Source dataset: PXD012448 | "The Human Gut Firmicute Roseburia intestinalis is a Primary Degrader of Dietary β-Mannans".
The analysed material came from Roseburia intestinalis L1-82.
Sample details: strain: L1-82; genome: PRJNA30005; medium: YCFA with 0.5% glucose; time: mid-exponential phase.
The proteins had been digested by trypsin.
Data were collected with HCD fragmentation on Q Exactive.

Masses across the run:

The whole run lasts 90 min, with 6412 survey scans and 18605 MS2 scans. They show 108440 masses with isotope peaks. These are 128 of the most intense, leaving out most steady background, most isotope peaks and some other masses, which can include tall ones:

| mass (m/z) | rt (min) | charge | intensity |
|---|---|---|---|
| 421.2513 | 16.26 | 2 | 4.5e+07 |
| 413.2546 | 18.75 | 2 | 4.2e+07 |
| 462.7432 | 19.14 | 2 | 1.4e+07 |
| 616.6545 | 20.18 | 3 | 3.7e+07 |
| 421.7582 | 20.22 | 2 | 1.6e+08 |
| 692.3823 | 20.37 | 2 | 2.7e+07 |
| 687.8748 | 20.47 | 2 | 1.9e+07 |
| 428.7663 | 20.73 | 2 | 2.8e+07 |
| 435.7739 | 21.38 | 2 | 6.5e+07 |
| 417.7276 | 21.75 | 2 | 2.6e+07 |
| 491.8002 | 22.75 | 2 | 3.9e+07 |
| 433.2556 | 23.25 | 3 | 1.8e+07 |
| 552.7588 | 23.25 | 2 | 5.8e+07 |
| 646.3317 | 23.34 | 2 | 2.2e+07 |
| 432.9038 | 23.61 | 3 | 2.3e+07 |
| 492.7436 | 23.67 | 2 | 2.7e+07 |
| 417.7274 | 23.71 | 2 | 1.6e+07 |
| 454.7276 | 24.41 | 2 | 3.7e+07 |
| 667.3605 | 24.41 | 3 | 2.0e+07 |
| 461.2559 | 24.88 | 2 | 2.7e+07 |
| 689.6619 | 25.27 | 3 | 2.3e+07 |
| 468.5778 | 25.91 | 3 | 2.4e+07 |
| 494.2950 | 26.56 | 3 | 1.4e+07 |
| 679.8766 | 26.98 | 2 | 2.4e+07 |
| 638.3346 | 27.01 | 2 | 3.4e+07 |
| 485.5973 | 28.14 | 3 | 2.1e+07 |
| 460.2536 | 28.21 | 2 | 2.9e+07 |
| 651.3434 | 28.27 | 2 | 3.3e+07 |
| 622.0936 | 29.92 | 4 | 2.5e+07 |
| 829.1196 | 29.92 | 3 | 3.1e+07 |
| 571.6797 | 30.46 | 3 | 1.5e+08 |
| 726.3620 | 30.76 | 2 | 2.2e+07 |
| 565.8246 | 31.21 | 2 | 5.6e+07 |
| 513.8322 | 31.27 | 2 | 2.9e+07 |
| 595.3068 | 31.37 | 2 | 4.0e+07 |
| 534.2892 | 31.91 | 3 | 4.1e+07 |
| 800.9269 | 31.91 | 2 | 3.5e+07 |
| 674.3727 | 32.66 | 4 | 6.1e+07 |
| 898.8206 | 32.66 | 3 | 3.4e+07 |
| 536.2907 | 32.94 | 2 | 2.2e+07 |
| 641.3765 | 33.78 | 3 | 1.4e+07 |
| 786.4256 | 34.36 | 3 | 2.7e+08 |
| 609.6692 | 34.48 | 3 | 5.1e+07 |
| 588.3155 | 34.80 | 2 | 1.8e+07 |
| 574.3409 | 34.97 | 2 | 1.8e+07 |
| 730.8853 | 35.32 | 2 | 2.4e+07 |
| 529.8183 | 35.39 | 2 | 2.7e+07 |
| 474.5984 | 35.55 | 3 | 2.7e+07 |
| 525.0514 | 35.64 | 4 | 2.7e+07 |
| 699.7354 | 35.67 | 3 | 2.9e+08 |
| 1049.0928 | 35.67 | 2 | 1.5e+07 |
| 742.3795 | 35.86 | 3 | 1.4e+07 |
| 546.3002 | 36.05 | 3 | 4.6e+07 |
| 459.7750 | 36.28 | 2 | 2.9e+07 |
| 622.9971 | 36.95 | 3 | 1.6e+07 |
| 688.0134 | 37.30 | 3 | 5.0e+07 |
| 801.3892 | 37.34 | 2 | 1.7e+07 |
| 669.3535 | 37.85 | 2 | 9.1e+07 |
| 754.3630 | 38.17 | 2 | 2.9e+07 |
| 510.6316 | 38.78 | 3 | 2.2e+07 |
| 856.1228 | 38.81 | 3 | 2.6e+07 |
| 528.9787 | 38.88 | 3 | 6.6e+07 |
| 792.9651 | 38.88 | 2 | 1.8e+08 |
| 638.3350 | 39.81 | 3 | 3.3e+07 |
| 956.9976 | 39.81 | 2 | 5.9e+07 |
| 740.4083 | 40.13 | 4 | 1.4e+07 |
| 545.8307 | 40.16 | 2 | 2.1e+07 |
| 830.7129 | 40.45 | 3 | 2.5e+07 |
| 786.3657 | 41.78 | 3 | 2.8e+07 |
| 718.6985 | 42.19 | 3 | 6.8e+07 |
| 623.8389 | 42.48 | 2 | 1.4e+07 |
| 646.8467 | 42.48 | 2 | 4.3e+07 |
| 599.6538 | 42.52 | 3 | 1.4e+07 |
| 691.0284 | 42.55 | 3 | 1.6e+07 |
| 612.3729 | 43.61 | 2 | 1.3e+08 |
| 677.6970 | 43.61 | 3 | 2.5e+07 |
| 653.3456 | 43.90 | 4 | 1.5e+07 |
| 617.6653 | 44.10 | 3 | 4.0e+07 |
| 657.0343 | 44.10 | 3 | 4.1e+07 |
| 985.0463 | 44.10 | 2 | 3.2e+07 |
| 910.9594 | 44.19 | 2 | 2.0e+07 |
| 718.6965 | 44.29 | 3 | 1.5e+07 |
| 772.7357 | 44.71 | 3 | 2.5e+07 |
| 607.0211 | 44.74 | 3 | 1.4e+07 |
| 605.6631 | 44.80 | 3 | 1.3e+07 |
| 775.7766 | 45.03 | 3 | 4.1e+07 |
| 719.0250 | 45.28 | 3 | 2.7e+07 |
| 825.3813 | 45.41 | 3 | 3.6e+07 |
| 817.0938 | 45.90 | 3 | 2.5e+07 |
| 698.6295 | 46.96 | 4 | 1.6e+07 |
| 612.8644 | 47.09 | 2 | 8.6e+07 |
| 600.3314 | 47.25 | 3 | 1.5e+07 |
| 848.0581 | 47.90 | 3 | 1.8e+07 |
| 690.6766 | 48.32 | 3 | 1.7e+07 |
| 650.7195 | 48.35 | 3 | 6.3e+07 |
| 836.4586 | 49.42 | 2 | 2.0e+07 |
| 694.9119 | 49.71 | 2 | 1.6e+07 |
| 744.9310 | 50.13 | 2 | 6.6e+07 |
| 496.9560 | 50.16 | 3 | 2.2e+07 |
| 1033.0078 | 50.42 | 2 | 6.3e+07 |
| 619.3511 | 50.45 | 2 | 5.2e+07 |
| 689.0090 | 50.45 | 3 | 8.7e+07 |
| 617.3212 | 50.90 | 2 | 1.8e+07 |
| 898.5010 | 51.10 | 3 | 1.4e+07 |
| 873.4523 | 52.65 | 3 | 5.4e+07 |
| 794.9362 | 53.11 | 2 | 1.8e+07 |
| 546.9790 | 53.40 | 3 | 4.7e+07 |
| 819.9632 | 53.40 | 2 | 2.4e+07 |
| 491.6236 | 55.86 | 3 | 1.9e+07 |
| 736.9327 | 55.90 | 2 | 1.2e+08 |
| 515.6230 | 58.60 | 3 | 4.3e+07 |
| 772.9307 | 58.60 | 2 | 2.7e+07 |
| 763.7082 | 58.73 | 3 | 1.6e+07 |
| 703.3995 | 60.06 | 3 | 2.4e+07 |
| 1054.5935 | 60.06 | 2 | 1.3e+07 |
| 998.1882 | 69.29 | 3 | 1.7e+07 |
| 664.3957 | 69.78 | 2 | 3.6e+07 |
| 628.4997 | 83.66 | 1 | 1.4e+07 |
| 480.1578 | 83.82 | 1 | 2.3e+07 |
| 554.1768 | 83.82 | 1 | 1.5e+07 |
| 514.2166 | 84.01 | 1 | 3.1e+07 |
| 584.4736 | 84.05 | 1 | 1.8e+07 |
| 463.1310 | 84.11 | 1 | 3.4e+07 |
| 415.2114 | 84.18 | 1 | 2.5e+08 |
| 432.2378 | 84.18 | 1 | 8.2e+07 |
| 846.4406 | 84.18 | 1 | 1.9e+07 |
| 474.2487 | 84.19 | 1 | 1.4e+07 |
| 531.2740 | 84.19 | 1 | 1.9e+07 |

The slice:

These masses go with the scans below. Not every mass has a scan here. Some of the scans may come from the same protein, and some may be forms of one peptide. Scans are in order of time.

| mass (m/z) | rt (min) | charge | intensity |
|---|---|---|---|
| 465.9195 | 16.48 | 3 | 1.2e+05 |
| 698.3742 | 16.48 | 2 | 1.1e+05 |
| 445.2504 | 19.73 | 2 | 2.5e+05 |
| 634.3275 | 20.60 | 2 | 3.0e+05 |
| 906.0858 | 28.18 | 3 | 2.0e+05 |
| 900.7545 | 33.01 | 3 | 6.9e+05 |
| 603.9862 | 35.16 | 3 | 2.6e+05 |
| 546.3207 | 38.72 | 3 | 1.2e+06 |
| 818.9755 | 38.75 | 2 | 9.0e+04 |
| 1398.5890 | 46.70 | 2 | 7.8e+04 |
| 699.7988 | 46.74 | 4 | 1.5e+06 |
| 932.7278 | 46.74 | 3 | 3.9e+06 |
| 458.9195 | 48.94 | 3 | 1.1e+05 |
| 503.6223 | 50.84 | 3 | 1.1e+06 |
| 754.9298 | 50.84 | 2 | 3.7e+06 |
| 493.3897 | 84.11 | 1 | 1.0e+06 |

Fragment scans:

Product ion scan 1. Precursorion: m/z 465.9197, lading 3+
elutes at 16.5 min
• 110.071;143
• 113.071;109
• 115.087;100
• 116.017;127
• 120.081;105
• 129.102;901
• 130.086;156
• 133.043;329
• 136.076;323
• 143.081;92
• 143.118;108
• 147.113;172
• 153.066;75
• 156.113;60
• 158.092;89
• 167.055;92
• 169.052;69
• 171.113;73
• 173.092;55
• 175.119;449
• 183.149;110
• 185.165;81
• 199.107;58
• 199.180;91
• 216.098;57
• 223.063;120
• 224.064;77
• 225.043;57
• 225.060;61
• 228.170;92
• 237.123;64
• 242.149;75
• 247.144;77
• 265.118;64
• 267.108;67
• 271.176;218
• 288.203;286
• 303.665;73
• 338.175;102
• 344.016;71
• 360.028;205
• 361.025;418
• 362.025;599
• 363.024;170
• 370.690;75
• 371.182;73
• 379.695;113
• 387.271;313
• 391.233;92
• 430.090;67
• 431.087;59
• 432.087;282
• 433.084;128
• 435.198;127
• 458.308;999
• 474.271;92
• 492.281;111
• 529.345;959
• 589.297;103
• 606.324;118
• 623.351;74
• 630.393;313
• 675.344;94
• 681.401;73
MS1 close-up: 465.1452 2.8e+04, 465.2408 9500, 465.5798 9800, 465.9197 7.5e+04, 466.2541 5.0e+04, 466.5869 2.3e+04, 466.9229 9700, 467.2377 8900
Candidate: KVYTNC(cam)TAAVLR
How sure: 99%
Competing matches: nothing close
Protein: DUF1490 domain-containing protein (RIL182_02337, C7GCS8)
Fragment ions: 458.31 [y4], 529.35 [y5], 175.12 [y1], 133.04 [imm(C(cam))], 136.08 [imm(Y)], 387.27 [y3], 630.39 [y6], 288.20 [y2], 271.18 [y2-NH3], 606.32 [b5], 492.28 [b4], 143.12 [int AV-CO], 589.30 [b5-NH3], 115.09 [int AA-CO], 474.27 [b4-H2O], 143.08 [int AA], 391.23 [b3], 228.17 [b2], 158.09 [y1-NH3], 242.15 [int AAV], 171.11 [int AV], 303.67 [b5^2+], 265.12 [int YT], 237.12 [int YT-CO], 216.10 [int TN], 173.09 [int TA]

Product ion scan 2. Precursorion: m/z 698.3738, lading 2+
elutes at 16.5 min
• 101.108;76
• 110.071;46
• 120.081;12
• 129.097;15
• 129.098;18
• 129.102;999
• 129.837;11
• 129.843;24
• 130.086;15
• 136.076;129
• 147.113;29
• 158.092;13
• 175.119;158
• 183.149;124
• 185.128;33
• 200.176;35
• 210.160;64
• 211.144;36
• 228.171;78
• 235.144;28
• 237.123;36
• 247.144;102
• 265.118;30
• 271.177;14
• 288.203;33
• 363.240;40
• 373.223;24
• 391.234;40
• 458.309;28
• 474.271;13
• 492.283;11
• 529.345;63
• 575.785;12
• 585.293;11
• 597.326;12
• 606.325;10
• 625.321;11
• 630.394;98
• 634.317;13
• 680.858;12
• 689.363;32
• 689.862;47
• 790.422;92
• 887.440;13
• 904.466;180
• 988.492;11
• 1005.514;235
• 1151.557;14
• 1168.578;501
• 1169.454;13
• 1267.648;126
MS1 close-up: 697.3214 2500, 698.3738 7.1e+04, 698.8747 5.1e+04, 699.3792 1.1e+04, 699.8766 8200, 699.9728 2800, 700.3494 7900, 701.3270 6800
The same neutral mass as scan 1, in a different charge state and at about the same time. The peaks in common include that scan's b3, b4, b5, y1, y2, y4, y5 and y6.
Candidate: KVYTNC(cam)TAAVLR
How sure: 99%
Competing matches: nothing close
Protein: DUF1490 domain-containing protein (RIL182_02337, C7GCS8)
Fragment ions: 1168.58 [y10], 1005.51 [y9], 904.47 [y8], 175.12 [y1], 136.08 [imm(Y)], 1267.65 [y11], 630.39 [y6], 790.42 [y7], 228.17 [b2], 101.11 [a1], 210.16 [b2-H2O], 529.35 [y5], 689.86 [parent-NH3^2+], 363.24 [a3], 391.23 [b3], 237.12 [int YT-CO], 211.14 [b2-NH3], 200.18 [a2], 288.20 [y2], 689.36 [parent-H2O^2+], 265.12 [int YT], 458.31 [y4], 373.22 [b3-H2O], 1151.56 [y10-NH3], 271.18 [y2-NH3], 887.44 [y8-NH3], 474.27 [b4-H2O], 158.09 [y1-NH3], 575.79 [y10-H2O^2+], 492.28 [b4], 988.49 [y9-NH3], 625.32 [y11-H2O^2+], 606.33 [b5]

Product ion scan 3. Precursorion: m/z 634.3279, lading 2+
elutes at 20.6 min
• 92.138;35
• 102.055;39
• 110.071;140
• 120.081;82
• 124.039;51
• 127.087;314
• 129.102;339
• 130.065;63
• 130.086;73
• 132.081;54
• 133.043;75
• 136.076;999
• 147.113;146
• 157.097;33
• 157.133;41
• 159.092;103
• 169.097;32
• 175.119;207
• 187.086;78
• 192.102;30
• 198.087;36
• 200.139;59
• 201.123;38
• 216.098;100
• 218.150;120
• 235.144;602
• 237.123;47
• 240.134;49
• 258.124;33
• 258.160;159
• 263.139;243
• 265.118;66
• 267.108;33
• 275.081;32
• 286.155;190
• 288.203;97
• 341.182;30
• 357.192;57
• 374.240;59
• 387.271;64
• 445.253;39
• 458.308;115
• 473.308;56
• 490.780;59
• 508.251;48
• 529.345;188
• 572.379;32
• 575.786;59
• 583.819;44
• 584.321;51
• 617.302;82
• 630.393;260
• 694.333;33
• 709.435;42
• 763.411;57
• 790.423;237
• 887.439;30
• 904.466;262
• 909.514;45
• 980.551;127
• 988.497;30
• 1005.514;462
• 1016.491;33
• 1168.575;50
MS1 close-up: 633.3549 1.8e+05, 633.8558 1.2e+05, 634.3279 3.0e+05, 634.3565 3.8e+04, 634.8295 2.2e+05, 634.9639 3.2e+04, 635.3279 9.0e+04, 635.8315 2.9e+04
Relative to scan 2, this peptide measures about 128.09 Da lighter. Shared peaks include that scan's y2, y4, y5, y6, y7, y8, y9 and y10. Moved by the same mass: scan 2's b3 to 263.14 (b2 here).
Candidate: VYTNC(cam)TAAVLR
How sure: 99%
Competing matches: nothing close
Protein: DUF1490 domain-containing protein (RIL182_02337, C7GCS8)
Fragment ions: 136.08 [imm(Y)], 235.14 [a2], 1005.51 [y9], 904.47 [y8], 630.39 [y6], 263.14 [b2], 790.42 [y7], 175.12 [y1], 529.35 [y5], 458.31 [y4], 216.10 [int TN], 288.20 [y2], 133.04 [imm(C(cam))], 265.12 [int YT], 387.27 [y3], 575.79 [y10-H2O^2+], 1168.58 [y10], 237.12 [int YT-CO], 198.09 [int TN-H2O], 275.08 [int NC(cam)], 887.44 [y8-NH3]
Looks chimeric with: VWAAEHVVGVAK [z=2] - 147.11 [y1], 218.15 [y2], 286.16 [b2], 357.19 [b3], 374.24 [y4], 473.31 [y5], 572.38 [y6], 694.33 [b6], 709.44 [y7], 909.51 [y9], 980.55 [y10]

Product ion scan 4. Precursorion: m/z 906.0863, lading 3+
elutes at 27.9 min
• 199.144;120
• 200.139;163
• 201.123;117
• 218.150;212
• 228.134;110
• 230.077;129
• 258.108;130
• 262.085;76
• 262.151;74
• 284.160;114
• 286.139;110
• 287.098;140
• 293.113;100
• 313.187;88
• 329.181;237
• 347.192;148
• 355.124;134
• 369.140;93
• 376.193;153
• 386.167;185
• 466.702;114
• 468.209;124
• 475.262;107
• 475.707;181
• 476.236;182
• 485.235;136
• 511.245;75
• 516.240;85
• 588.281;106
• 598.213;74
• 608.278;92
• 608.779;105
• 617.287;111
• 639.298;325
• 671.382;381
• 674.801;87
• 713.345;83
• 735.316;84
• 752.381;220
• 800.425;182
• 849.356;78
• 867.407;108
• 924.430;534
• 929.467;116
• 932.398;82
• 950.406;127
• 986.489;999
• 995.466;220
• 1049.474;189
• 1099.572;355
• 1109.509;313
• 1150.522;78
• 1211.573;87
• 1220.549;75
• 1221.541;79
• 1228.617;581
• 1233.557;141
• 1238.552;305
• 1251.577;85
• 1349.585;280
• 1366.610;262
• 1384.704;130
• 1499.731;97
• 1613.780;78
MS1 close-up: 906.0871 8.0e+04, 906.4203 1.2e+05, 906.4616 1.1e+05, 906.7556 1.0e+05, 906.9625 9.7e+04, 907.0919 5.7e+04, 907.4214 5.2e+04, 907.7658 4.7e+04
Candidate: AKEC(cam)VM(ox)NTVTTVQENAGDIYEEAK
How sure: 99%
Competing matches: nothing close
Protein: DUF1490 domain-containing protein (RIL182_02337, C7GCS8)
Fragment ions: 924.43 [y8], 639.30 [y5], 1109.51 [y10], 1238.55 [y11], 1349.59 [y12-NH3], 1366.61 [y12], 329.18 [b3], 752.38 [y6], 995.47 [y9], 218.15 [y2], 1049.47 [b9], 476.24 [y4], 475.71 [b8^2+], 200.14 [b2], 347.19 [y3], 1233.56 [b11-H2O], 258.11 [int QE], 950.41 [b8], 201.12 [y2-NH3], 466.70 [b8-H2O^2+], 617.29 [b11-H2O^2+], 228.13 [int VQ], 286.14 [int GDI], 867.41 [y7], 588.28 [b5], 293.11 [int YE], 674.80 [y12-H2O^2+], 516.24 [b9-H2O^2+], 1251.58 [b11], 735.32 [b6], 932.40 [b8-H2O], 849.36 [b7], 1150.52 [b10], 262.09 [int M(ox)N], 1220.55 [y11-H2O]

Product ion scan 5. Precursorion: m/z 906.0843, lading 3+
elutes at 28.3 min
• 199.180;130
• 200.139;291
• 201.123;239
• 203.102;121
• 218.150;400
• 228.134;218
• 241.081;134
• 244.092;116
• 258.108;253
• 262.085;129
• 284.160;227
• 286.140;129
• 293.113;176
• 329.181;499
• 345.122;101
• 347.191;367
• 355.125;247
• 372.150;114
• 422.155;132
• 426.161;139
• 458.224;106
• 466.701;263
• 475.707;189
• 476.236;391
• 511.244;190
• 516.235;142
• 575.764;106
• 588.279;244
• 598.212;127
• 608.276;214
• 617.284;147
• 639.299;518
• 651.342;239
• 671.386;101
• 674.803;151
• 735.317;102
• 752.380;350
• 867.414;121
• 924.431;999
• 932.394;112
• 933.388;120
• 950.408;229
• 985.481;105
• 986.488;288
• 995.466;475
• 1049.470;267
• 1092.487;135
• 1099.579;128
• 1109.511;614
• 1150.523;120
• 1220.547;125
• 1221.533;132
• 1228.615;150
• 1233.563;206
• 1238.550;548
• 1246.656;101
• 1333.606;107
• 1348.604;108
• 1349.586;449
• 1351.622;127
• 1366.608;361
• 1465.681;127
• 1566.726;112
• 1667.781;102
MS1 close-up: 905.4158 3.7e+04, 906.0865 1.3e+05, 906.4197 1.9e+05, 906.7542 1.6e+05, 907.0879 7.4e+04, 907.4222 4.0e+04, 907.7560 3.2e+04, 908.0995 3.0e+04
The same precursor as scan 4 and at about the same time. Recurring here: scan 4's y5, y6, y7, y8, y9, y10, y11 and y12.
Candidate: AKEC(cam)VM(ox)NTVTTVQENAGDIYEEAK
How sure: 99%
Competing matches: nothing close
Protein: DUF1490 domain-containing protein (RIL182_02337, C7GCS8)
Fragment ions: 924.43 [y8], 1109.51 [y10], 1238.55 [y11], 639.30 [y5], 329.18 [b3], 995.47 [y9], 1349.59 [y12-NH3], 218.15 [y2], 476.24 [y4], 347.19 [y3], 1366.61 [y12], 752.38 [y6], 200.14 [b2], 1049.47 [b9], 466.70 [b8-H2O^2+], 258.11 [int QE], 588.28 [b5], 201.12 [y2-NH3], 950.41 [b8], 228.13 [int VQ], 1233.56 [b11-H2O], 475.71 [b8^2+], 293.11 [int YE], 674.80 [y12-H2O^2+], 617.28 [b11-H2O^2+], 516.24 [b9-H2O^2+], 1092.49 [y10-NH3], 422.16 [int YEE], 1221.53 [y11-NH3], 286.14 [int GDI], 262.09 [int M(ox)N], 1465.68 [y13], 1220.55 [y11-H2O], 203.10 [int TT], 867.41 [y7], 933.39 [b8-NH3], 1150.52 [b10], 244.09 [int EN], 372.15 [int QEN], 932.39 [b8-H2O], 1566.73 [y14], 1348.60 [y12-H2O], 1333.61 [b12-NH3], 575.76 [b10^2+], 458.22 [y4-H2O], 985.48 [b9-CH4SO], 1667.78 [y15], 735.32 [b6]

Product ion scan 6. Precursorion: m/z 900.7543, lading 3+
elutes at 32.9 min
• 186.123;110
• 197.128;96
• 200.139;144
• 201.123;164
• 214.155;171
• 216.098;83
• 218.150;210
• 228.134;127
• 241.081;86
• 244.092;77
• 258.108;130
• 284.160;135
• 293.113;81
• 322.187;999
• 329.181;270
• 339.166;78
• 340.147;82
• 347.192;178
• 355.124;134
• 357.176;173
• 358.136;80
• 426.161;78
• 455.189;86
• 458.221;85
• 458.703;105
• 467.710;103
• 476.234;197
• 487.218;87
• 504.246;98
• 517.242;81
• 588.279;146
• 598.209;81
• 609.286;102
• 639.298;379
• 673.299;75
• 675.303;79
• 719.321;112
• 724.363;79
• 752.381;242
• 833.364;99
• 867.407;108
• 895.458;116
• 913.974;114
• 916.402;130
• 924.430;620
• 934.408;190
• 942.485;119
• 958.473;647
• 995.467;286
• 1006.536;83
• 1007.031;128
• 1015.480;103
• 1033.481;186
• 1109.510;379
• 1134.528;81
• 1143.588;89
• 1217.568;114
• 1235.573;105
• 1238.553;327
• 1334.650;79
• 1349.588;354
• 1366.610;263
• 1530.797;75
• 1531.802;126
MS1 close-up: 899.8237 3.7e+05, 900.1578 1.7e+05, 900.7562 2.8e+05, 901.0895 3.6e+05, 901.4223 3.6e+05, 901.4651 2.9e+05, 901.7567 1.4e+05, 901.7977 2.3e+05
Compared with scan 5, the neutral mass is about 15.99 Da lighter. Shared peaks include scan 5's y5, y6, y7, y8, y9, y10, y11 and y12. Moved by the same mass, divided by the ion's charge: that scan's b6 to 719.32, b8 to 934.41, b8^2+ to 467.71, b9 to 1033.48, b10 to 1134.53.
Candidate: AKEC(cam)VMNTVTTVQENAGDIYEEAK
How sure: 99%
Competing matches: nothing close
Protein: DUF1490 domain-containing protein (RIL182_02337, C7GCS8)
Fragment ions: 924.43 [y8], 1109.51 [y10], 639.30 [y5], 1349.59 [y12-NH3], 1238.55 [y11], 995.47 [y9], 329.18 [b3], 1366.61 [y12], 752.38 [y6], 218.15 [y2], 476.23 [y4], 934.41 [b8], 1033.48 [b9], 347.19 [y3], 357.18 [int VQE], 201.12 [y2-NH3], 588.28 [b5], 200.14 [b2], 258.11 [int QE], 916.40 [b8-H2O], 228.13 [int VQ], 1217.57 [b11-H2O], 719.32 [b6], 867.41 [y7], 458.70 [b8-H2O^2+], 1235.57 [b11], 467.71 [b8^2+], 609.29 [b11-H2O^2+], 833.36 [b7], 458.22 [y4-H2O], 216.10 [int NT], 293.11 [int YE], 517.24 [b9^2+], 1134.53 [b10], 358.14 [int NAGD], 1334.65 [b12], 339.17 [int VQE-H2O], 244.09 [int EN]

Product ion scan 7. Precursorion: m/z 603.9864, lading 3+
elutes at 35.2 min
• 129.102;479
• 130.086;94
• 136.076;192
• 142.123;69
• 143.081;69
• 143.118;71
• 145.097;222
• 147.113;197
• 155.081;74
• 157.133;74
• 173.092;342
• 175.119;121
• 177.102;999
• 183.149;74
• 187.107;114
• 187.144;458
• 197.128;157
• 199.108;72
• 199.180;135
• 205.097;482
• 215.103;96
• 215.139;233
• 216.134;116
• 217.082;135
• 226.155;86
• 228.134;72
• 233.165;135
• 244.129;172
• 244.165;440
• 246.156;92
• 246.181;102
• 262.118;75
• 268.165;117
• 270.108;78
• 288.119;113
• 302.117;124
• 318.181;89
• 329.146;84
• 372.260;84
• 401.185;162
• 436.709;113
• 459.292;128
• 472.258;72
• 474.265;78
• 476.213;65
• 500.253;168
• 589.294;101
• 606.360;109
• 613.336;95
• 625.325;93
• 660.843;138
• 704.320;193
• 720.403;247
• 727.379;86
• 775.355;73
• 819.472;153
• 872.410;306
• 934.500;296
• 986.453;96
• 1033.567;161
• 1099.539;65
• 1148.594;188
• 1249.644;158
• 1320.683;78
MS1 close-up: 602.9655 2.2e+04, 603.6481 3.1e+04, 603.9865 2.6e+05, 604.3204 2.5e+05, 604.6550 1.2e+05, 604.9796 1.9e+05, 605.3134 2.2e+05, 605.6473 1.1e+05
Candidate: GFLTAATDVDVNFSKPK
How sure: 99%
Competing matches: nothing close
Protein: Aconitase domain protein (ROSINTL182_05260, C7G5V1)
Fragment ions: 177.10 [a2], 205.10 [b2], 129.10 [y1-H2O], 244.17 [y2], 173.09 [int TA], 934.50 [y8], 720.40 [y6], 145.10 [int TA-CO], 147.11 [y1], 1148.59 [y10], 244.13 [int TAA], 1033.57 [y9], 1249.64 [y11], 819.47 [y7], 660.84 [y12^2+], 217.08 [int TD], 459.29 [y4], 216.13 [int SK], 187.11 [int DV-CO], 288.12 [int ATD], 606.36 [y5], 215.10 [int DV], 130.09 [y1-NH3], 625.33 [y11^2+], 318.18 [b3], 226.16 [y2-H2O], 372.26 [y3], 329.15 [int DVN], 1320.68 [y12], 270.11 [int ATD-H2O], 262.12 [int NF], 155.08 [int TA-H2O], 472.26 [b5-H2O], 143.08 [int AA], 476.21 [int DVNF]
Looks chimeric with: TIPGM(ox)VVINPADDVEAR [z=3] - 175.12 [y1], 215.14 [b2], 246.16 [y2], 474.27 [y4], 589.29 [y5], 704.32 [y6], 775.36 [y7], 872.41 [y8], 986.45 [y9], 1099.54 [y10]

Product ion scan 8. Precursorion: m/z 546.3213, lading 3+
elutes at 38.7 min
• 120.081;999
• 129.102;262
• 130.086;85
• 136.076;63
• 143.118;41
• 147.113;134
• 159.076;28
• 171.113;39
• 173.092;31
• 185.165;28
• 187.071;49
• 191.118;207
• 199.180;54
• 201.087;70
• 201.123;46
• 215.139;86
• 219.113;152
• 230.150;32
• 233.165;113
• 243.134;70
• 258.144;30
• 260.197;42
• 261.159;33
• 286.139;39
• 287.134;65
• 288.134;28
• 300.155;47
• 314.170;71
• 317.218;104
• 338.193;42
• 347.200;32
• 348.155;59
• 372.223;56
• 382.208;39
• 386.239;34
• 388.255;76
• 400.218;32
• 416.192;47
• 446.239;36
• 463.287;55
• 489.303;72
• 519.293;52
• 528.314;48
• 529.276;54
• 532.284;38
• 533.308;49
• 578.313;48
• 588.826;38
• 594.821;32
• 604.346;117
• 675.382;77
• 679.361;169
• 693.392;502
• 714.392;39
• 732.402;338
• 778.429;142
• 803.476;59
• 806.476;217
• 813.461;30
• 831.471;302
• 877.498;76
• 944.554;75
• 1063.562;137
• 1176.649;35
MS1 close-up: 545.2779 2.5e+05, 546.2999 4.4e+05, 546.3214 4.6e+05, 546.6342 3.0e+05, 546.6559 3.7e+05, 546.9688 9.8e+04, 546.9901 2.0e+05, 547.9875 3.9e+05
Candidate: KTGVFAAGVLFGTAGIK
How sure: 99%
Competing matches: nothing close
Protein: DUF1490 domain-containing protein (RIL182_02337, C7GCS8)
Fragment ions: 120.08 [imm(F)], 693.39 [y7], 732.40 [b8], 831.47 [b9], 129.10 [y1-H2O], 806.48 [y8], 147.11 [y1], 604.35 [b6], 233.17 [int LF-CO], 317.22 [y3], 130.09 [y1-NH3], 675.38 [b7], 388.26 [y4], 944.55 [b10], 489.30 [y5], 287.13 [int GTAG], 803.48 [a9], 533.31 [b5], 528.31 [y6-H2O], 260.20 [y2], 338.19 [b7^2+], 143.12 [int GI-CO], 171.11 [int GI], 714.39 [b8-H2O], 386.24 [b4], 261.16 [int LF], 230.15 [b2], 347.20 [y7^2+], 173.09 [int TA], 258.14 [int TGV], 813.46 [b9-H2O], 159.08 [int TG]
Looks chimeric with: FAELLGEVVTDSTKK [z=3] - 219.11 [b2], 348.16 [b3], 463.29 [y4], 578.31 [y5], 679.36 [y6], 778.43 [y7], 877.50 [y8], 1063.56 [y10], 1176.65 [y11]

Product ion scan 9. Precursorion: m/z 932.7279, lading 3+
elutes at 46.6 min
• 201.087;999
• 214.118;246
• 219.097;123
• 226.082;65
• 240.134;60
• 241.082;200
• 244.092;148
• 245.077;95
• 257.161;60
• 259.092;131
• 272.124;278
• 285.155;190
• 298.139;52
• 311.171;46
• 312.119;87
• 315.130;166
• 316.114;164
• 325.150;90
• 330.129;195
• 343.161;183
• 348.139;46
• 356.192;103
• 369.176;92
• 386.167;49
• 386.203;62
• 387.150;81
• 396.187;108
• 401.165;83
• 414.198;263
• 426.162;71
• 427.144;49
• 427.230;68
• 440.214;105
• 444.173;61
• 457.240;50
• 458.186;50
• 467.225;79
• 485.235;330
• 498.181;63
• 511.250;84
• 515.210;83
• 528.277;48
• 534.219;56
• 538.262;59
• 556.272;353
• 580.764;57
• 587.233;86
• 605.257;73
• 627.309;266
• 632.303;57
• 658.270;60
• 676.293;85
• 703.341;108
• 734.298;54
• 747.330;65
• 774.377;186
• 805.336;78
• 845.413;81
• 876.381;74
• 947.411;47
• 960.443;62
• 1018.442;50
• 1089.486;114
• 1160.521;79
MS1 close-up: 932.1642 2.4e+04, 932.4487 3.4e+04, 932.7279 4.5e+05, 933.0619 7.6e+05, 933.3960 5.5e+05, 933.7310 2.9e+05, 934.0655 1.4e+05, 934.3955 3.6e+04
Candidate: AAAAEAAAFADEAAEAEDSTAENEAAEEA
How sure: 90%
Competing matches: nothing close
Protein: DUF1490 domain-containing protein (RIL182_02337, C7GCS8)
Fragment ions: 201.09 [y2-H2O], 556.27 [b7], 485.24 [b6], 272.12 [int AAE], 627.31 [b8], 414.20 [b5], 214.12 [b3], 241.08 [int EE-H2O], 330.13 [y3-H2O], 285.16 [b4], 774.38 [b9], 343.16 [int AAAE], 315.13 [int AEN], 316.11 [int ADE], 244.09 [int EN], 259.09 [int EE], 219.10 [y2], 1089.49 [b12], 396.19 [b5-H2O], 245.08 [int DE], 401.17 [y4-H2O], 387.15 [int ADEA], 845.41 [b10], 1160.52 [b13], 467.23 [b6-H2O], 226.08 [int EN-H2O], 960.44 [b11], 386.20 [a5], 444.17 [int AENE], 257.16 [a4], 538.26 [b7-H2O], 457.24 [a6], 386.17 [int NEAA], 528.28 [a7], 348.14 [y3]

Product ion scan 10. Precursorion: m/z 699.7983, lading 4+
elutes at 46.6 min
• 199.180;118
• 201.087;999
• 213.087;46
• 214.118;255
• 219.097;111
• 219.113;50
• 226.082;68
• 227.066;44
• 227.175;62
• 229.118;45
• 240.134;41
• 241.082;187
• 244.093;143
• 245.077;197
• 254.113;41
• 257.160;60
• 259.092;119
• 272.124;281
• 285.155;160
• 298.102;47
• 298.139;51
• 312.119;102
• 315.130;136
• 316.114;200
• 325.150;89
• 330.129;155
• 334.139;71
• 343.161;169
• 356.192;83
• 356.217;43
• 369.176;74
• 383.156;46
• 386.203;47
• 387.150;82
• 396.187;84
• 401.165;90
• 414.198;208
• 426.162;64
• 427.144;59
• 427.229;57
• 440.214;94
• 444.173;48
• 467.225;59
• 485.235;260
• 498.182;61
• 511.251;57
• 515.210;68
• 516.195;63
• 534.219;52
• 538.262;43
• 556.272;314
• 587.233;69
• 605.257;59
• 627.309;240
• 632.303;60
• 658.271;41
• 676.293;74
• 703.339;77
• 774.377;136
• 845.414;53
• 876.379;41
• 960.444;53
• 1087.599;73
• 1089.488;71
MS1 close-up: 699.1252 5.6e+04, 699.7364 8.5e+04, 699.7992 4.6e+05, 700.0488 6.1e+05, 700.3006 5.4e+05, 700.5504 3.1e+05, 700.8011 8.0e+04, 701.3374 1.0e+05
The same neutral mass as scan 9, in a different charge state and at about the same time. Recurring here: scan 9's b6, b7, b8, b9, b10, b11, b12 and y2.
Candidate: AAAAEAAAFADEAAEAEDSTAENEAAEEA
How sure: 90%
Competing matches: nothing close
Protein: DUF1490 domain-containing protein (RIL182_02337, C7GCS8)
Fragment ions: 201.09 [y2-H2O], 556.27 [b7], 272.12 [int AAE], 485.24 [b6], 214.12 [b3], 627.31 [b8], 414.20 [b5], 316.11 [int ADE], 245.08 [int DE], 241.08 [int EE-H2O], 343.16 [int AAAE], 285.16 [b4], 330.13 [y3-H2O], 244.09 [int EN], 774.38 [b9], 315.13 [int AEN], 259.09 [int EE], 219.10 [y2], 401.17 [y4-H2O], 396.19 [b5-H2O], 387.15 [int ADEA], 1089.49 [b12], 334.14 [int FAD], 226.08 [int EN-H2O], 257.16 [a4], 467.23 [b6-H2O], 845.41 [b10], 960.44 [b11], 219.11 [int AF], 444.17 [int AENE], 298.10 [int ADE-H2O], 386.20 [a5], 227.07 [int DE-H2O], 538.26 [b7-H2O], 254.11 [int AAE-H2O]

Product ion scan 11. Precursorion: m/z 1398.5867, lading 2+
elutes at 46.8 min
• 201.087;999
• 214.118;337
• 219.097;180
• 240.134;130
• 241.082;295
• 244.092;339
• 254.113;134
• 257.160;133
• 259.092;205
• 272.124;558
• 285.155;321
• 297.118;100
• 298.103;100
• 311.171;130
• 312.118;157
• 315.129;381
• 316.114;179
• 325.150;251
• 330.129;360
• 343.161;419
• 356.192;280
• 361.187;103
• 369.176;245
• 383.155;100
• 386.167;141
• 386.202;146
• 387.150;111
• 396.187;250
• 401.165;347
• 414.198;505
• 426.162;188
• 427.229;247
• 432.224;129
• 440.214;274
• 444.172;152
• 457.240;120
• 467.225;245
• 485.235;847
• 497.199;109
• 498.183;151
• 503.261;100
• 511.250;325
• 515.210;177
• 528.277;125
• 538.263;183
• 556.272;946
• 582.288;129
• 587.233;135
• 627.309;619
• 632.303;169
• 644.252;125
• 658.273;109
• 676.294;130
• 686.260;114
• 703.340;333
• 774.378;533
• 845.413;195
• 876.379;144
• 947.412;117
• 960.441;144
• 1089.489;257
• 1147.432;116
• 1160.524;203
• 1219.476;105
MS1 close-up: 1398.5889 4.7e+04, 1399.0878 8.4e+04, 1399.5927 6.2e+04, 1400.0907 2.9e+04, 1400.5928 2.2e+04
The same neutral mass as scan 9, at another charge and at about the same time. The peaks in common include scan 9's b7, b8, b9, b10, b11, b12, b13 and y2.
Candidate: AAAAEAAAFADEAAEAEDSTAENEAAEEA
How sure: 90%
Competing matches: nothing close
Protein: DUF1490 domain-containing protein (RIL182_02337, C7GCS8)
Fragment ions: 201.09 [y2-H2O], 556.27 [b7], 485.24 [b6], 627.31 [b8], 272.12 [int AAE], 774.38 [b9], 414.20 [b5], 343.16 [int AAAE], 315.13 [int AEN], 330.13 [y3-H2O], 401.17 [y4-H2O], 244.09 [int EN], 214.12 [b3], 285.16 [b4], 241.08 [int EE-H2O], 1089.49 [b12], 396.19 [b5-H2O], 467.23 [b6-H2O], 259.09 [int EE], 1160.52 [b13], 845.41 [b10], 538.26 [b7-H2O], 219.10 [y2], 316.11 [int ADE], 444.17 [int AENE], 386.20 [a5], 960.44 [b11], 386.17 [int NEAA], 254.11 [int AAE-H2O], 257.16 [a4], 528.28 [a7], 457.24 [a6], 387.15 [int ADEA], 361.19 [int AAAF], 297.12 [int AEN-H2O], 298.10 [int ADE-H2O]

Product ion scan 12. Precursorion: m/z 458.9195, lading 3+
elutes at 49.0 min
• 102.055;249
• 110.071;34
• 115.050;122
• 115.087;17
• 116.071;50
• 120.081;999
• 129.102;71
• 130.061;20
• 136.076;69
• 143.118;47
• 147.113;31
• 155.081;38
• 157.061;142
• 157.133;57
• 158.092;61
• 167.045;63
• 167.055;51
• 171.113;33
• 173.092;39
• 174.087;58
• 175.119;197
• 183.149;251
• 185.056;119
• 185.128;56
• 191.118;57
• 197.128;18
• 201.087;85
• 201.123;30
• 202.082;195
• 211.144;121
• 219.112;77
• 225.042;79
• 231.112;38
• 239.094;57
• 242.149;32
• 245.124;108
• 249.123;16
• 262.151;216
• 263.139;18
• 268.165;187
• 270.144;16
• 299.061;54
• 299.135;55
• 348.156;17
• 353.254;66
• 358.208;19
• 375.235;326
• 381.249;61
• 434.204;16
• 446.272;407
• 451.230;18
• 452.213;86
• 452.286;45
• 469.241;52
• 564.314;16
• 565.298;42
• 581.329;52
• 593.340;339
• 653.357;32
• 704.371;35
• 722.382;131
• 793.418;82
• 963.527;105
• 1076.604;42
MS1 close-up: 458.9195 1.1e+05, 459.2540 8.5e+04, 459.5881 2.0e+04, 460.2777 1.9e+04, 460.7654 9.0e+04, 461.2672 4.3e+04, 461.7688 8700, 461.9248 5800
Candidate: SNPLGLAEFALSR
How sure: 99%
Competing matches: nothing close
Protein: Aconitase domain protein (ROSINTL182_05260, C7G5V1)
Fragment ions: 120.08 [imm(F)], 446.27 [y4], 593.34 [y5], 375.24 [y3], 183.15 [int PL-CO], 102.06 [imm(E)], 262.15 [y2], 175.12 [y1], 202.08 [b2], 268.17 [int PLG], 722.38 [y6], 211.14 [int PL], 185.06 [b2-NH3], 245.12 [y2-NH3], 963.53 [y9], 452.21 [b5-NH3], 201.09 [int AE], 793.42 [y7], 219.11 [int FA], 381.25 [int PLGL], 158.09 [y1-NH3], 174.09 [a2], 157.13 [int LA-CO], 191.12 [int FA-CO], 185.13 [int LA], 299.14 [b3], 581.33 [int PLGLAE], 469.24 [b5], 143.12 [int LG-CO], 452.29 [int PLGLA], 1076.60 [y10], 565.30 [b6-NH3], 173.09 [int AE-CO], 704.37 [y6-H2O], 171.11 [int LG], 242.15 [int GLA], 653.36 [b7], 201.12 [int LS], 358.21 [y3-NH3], 451.23 [b5-H2O], 348.16 [int AEF], 564.31 [b6-H2O]

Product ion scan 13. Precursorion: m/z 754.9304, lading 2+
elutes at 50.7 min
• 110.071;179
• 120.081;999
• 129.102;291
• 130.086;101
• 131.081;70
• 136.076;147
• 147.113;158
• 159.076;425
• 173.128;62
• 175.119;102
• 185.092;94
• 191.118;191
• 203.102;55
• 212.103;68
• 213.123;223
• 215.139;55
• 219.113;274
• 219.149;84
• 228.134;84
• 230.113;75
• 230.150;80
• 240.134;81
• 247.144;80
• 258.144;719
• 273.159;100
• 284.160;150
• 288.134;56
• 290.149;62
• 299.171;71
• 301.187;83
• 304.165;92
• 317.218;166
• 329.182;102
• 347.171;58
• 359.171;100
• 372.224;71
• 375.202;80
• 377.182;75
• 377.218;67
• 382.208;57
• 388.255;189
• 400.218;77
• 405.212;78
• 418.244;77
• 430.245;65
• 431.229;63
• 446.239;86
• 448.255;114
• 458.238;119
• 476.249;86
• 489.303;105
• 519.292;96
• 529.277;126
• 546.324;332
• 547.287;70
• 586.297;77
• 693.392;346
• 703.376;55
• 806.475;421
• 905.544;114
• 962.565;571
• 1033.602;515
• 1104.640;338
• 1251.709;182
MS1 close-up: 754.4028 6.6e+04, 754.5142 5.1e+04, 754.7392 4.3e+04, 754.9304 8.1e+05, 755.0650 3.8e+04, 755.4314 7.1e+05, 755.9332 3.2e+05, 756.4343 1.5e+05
Relative to scan 8, this peptide measures about 128.10 Da lighter. Recurring here: scan 8's y1, y3, y4, y5, y7 and y8. Moved by the same mass: scan 8's b4 to 258.14 (b3 here), b5 to 405.21 (b4 here), b6 to 476.25 (b5 here), b7 to 547.29 (b6 here), b9 to 703.38 (b8 here).
Candidate: TGVFAAGVLFGTAGIK
How sure: 99%
Competing matches: nothing close
Protein: DUF1490 domain-containing protein (RIL182_02337, C7GCS8)
Fragment ions: 120.08 [imm(F)], 258.14 [b3], 962.57 [y10], 1033.60 [y11], 159.08 [b2], 806.48 [y8], 693.39 [y7], 1104.64 [y12], 546.32 [y6], 129.10 [y1-H2O], 219.11 [int FA], 191.12 [int FA-CO], 388.26 [y4], 1251.71 [y13], 317.22 [y3], 147.11 [y1], 529.28 [b6-H2O], 458.24 [b5-H2O], 905.54 [y9], 448.26 [a5], 489.30 [y5], 130.09 [y1-NH3], 519.29 [a6], 304.17 [int GVF], 476.25 [b5], 219.15 [int VF-CO], 228.13 [int AGV], 240.13 [b3-H2O], 247.14 [int VF], 375.20 [int GVFA], 230.15 [a3], 405.21 [b4], 586.30 [b7-H2O], 230.11 [int GTA], 377.18 [int FGTA], 299.17 [int AAGV], 131.08 [a2], 547.29 [b6], 212.10 [int GTA-H2O], 377.22 [a4], 290.15 [int FAA], 347.17 [int FAAG], 703.38 [b8]

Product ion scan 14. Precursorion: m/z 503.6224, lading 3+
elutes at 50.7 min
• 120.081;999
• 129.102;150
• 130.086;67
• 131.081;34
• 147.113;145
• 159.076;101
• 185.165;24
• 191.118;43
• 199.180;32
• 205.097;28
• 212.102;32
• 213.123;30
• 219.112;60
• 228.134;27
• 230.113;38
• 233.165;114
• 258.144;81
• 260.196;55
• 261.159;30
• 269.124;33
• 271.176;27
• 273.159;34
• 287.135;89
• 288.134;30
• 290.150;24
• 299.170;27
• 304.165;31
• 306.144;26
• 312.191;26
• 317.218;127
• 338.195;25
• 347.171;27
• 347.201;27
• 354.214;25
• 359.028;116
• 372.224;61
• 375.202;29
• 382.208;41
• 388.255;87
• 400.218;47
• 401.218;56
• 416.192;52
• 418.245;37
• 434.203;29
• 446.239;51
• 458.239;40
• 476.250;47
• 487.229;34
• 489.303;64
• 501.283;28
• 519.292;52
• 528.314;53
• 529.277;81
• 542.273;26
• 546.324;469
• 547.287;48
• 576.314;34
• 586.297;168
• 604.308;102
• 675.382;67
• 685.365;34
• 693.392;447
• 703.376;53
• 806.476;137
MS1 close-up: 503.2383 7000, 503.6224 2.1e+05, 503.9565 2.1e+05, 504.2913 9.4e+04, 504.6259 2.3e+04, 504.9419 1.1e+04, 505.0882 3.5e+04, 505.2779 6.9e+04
The same neutral mass as scan 13, in a different charge state and at about the same time. The peaks in common include that scan's b8, y1, y3, y4, y5, y6, y7 and y8.
Candidate: TGVFAAGVLFGTAGIK
How sure: 99%
Competing matches: nothing close
Protein: DUF1490 domain-containing protein (RIL182_02337, C7GCS8)
Fragment ions: 120.08 [imm(F)], 546.32 [y6], 693.39 [y7], 586.30 [b7-H2O], 129.10 [y1-H2O], 147.11 [y1], 806.48 [y8], 317.22 [y3], 233.17 [int LF-CO], 604.31 [b7], 159.08 [b2], 287.14 [int GTAG], 388.26 [y4], 529.28 [b6-H2O], 258.14 [b3], 130.09 [y1-NH3], 675.38 [y7-H2O], 489.30 [y5], 219.11 [int FA], 260.20 [y2], 528.31 [y6-H2O], 703.38 [b8], 519.29 [a6], 547.29 [b6], 476.25 [b5], 191.12 [int FA-CO], 458.24 [b5-H2O], 230.11 [int GTA], 576.31 [a7], 131.08 [a2], 685.37 [b8-H2O], 212.10 [int GTA-H2O], 304.17 [int GVF], 261.16 [int LF], 288.13 [int FGT-H2O], 375.20 [int GVFA], 205.10 [int FG], 347.20 [y7^2+], 299.17 [int AAGV], 228.13 [int AGV], 347.17 [int FAAG], 306.14 [int FGT], 338.20 [y7-H2O^2+], 290.15 [int FAA]

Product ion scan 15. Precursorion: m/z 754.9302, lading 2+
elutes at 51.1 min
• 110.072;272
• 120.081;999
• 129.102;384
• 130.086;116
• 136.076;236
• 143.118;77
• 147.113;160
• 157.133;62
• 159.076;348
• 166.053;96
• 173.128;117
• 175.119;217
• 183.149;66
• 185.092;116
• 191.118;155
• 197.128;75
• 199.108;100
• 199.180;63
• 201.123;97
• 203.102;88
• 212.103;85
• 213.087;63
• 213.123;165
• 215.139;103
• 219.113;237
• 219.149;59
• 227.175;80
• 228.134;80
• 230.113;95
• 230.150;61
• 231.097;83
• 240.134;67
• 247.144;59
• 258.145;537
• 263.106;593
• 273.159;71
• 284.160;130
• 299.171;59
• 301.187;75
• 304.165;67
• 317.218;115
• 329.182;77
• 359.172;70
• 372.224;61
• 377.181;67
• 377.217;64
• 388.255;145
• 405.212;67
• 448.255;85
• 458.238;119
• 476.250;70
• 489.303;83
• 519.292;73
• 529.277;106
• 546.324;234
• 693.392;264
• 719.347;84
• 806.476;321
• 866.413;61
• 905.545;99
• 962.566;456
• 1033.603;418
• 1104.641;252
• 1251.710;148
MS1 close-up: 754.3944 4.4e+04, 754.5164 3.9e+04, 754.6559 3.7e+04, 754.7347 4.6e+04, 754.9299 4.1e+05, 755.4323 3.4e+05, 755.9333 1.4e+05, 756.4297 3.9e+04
The same precursor as scan 13 and at about the same time. Shared peaks include that scan's y6, y7, y8, y9, y10, y11, y12 and y13.
Candidate: TGVFAAGVLFGTAGIK
How sure: 99%
Competing matches: nothing close
Protein: DUF1490 domain-containing protein (RIL182_02337, C7GCS8)
Fragment ions: 120.08 [imm(F)], 258.15 [b3], 962.57 [y10], 1033.60 [y11], 129.10 [y1-H2O], 159.08 [b2], 806.48 [y8], 693.39 [y7], 1104.64 [y12], 219.11 [int FA], 546.32 [y6], 147.11 [y1], 191.12 [int FA-CO], 1251.71 [y13], 388.26 [y4], 458.24 [b5-H2O], 130.09 [y1-NH3], 317.22 [y3], 529.28 [b6-H2O], 905.55 [y9], 230.11 [int GTA], 212.10 [int GTA-H2O], 448.26 [a5], 489.30 [y5], 228.13 [int AGV], 476.25 [b5], 377.18 [int FGTA], 304.17 [int GVF], 405.21 [b4], 240.13 [b3-H2O], 377.22 [a4], 230.15 [a3], 219.15 [int VF-CO], 299.17 [int AAGV], 247.14 [int VF]

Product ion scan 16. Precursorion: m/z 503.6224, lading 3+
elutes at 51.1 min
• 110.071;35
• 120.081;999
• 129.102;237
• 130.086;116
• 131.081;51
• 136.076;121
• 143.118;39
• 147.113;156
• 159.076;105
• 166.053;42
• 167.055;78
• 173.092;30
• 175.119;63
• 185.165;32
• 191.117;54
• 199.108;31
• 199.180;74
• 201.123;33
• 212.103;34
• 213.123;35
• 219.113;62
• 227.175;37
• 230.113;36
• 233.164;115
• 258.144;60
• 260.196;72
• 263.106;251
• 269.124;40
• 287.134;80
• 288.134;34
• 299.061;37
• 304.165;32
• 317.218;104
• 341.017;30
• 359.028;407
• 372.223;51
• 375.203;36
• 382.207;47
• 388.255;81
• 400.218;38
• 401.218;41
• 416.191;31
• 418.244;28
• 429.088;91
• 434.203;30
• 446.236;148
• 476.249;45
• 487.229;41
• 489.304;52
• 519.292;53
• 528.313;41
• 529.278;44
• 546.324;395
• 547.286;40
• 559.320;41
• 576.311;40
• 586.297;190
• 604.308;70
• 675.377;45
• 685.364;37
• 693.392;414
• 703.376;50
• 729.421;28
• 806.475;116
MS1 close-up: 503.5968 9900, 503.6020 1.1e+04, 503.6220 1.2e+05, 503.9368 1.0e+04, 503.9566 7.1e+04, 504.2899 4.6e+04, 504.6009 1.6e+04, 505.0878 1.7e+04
The same precursor as scan 14 and at about the same time. Shared peaks include scan 14's y1, y2, y3, y4, y5, y6, y7 and y8.
Candidate: TGVFAAGVLFGTAGIK
How sure: 99%
Competing matches: nothing close
Protein: DUF1490 domain-containing protein (RIL182_02337, C7GCS8)
Fragment ions: 120.08 [imm(F)], 693.39 [y7], 546.32 [y6], 129.10 [y1-H2O], 586.30 [b7-H2O], 147.11 [y1], 806.48 [y8], 130.09 [y1-NH3], 159.08 [b2], 317.22 [y3], 388.26 [y4], 287.13 [int GTAG], 260.20 [y2], 604.31 [b7], 219.11 [int FA], 258.14 [b3], 191.12 [int FA-CO], 519.29 [a6], 489.30 [y5], 131.08 [a2], 703.38 [b8], 675.38 [y7-H2O], 476.25 [b5], 529.28 [b6-H2O], 528.31 [y6-H2O], 576.31 [a7], 547.29 [b6], 685.36 [b8-H2O], 230.11 [int GTA], 375.20 [int GVFA], 212.10 [int GTA-H2O], 304.17 [int GVF], 173.09 [int TA]

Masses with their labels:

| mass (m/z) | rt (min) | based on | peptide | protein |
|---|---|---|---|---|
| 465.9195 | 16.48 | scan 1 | KVYTNC(cam)TAAVLR | DUF1490 domain-containing protein (C7GCS8) |
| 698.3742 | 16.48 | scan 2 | KVYTNC(cam)TAAVLR | DUF1490 domain-containing protein (C7GCS8) |
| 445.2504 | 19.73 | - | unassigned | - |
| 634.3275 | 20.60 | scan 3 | VYTNC(cam)TAAVLR | DUF1490 domain-containing protein (C7GCS8) |
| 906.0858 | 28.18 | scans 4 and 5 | AKEC(cam)VM(ox)NTVTTVQENAGDIYEEAK | DUF1490 domain-containing protein (C7GCS8) |
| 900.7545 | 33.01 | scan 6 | AKEC(cam)VMNTVTTVQENAGDIYEEAK | DUF1490 domain-containing protein (C7GCS8) |
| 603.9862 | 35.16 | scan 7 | GFLTAATDVDVNFSKPK | Aconitase domain protein (C7G5V1) |
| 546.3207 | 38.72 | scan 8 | KTGVFAAGVLFGTAGIK | DUF1490 domain-containing protein (C7GCS8) |
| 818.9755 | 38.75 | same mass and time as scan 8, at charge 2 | KTGVFAAGVLFGTAGIK | DUF1490 domain-containing protein (C7GCS8) |
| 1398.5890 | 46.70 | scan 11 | AAAAEAAAFADEAAEAEDSTAENEAAEEA | DUF1490 domain-containing protein (C7GCS8) |
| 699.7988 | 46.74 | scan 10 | AAAAEAAAFADEAAEAEDSTAENEAAEEA | DUF1490 domain-containing protein (C7GCS8) |
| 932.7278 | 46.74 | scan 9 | AAAAEAAAFADEAAEAEDSTAENEAAEEA | DUF1490 domain-containing protein (C7GCS8) |
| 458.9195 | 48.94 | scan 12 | SNPLGLAEFALSR | Aconitase domain protein (C7G5V1) |
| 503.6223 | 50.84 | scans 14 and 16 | TGVFAAGVLFGTAGIK | DUF1490 domain-containing protein (C7GCS8) |
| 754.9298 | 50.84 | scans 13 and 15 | TGVFAAGVLFGTAGIK | DUF1490 domain-containing protein (C7GCS8) |
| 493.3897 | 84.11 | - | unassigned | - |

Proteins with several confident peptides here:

- Scans 1, 2, 3, 4, 5, 6, 8, 9, 10, 11, 13, 14, 15 and 16: 6 peptides of DUF1490 domain-containing protein (RIL182_02337, C7GCS8). These scans cover residues 12-28, 37-72 and 79-107 of its 107 residues.
- Scans 7 and 12: 2 peptides of Aconitase domain protein (ROSINTL182_05260, C7G5V1). These scans cover residues 493-509 and 582-594 of its 775 residues.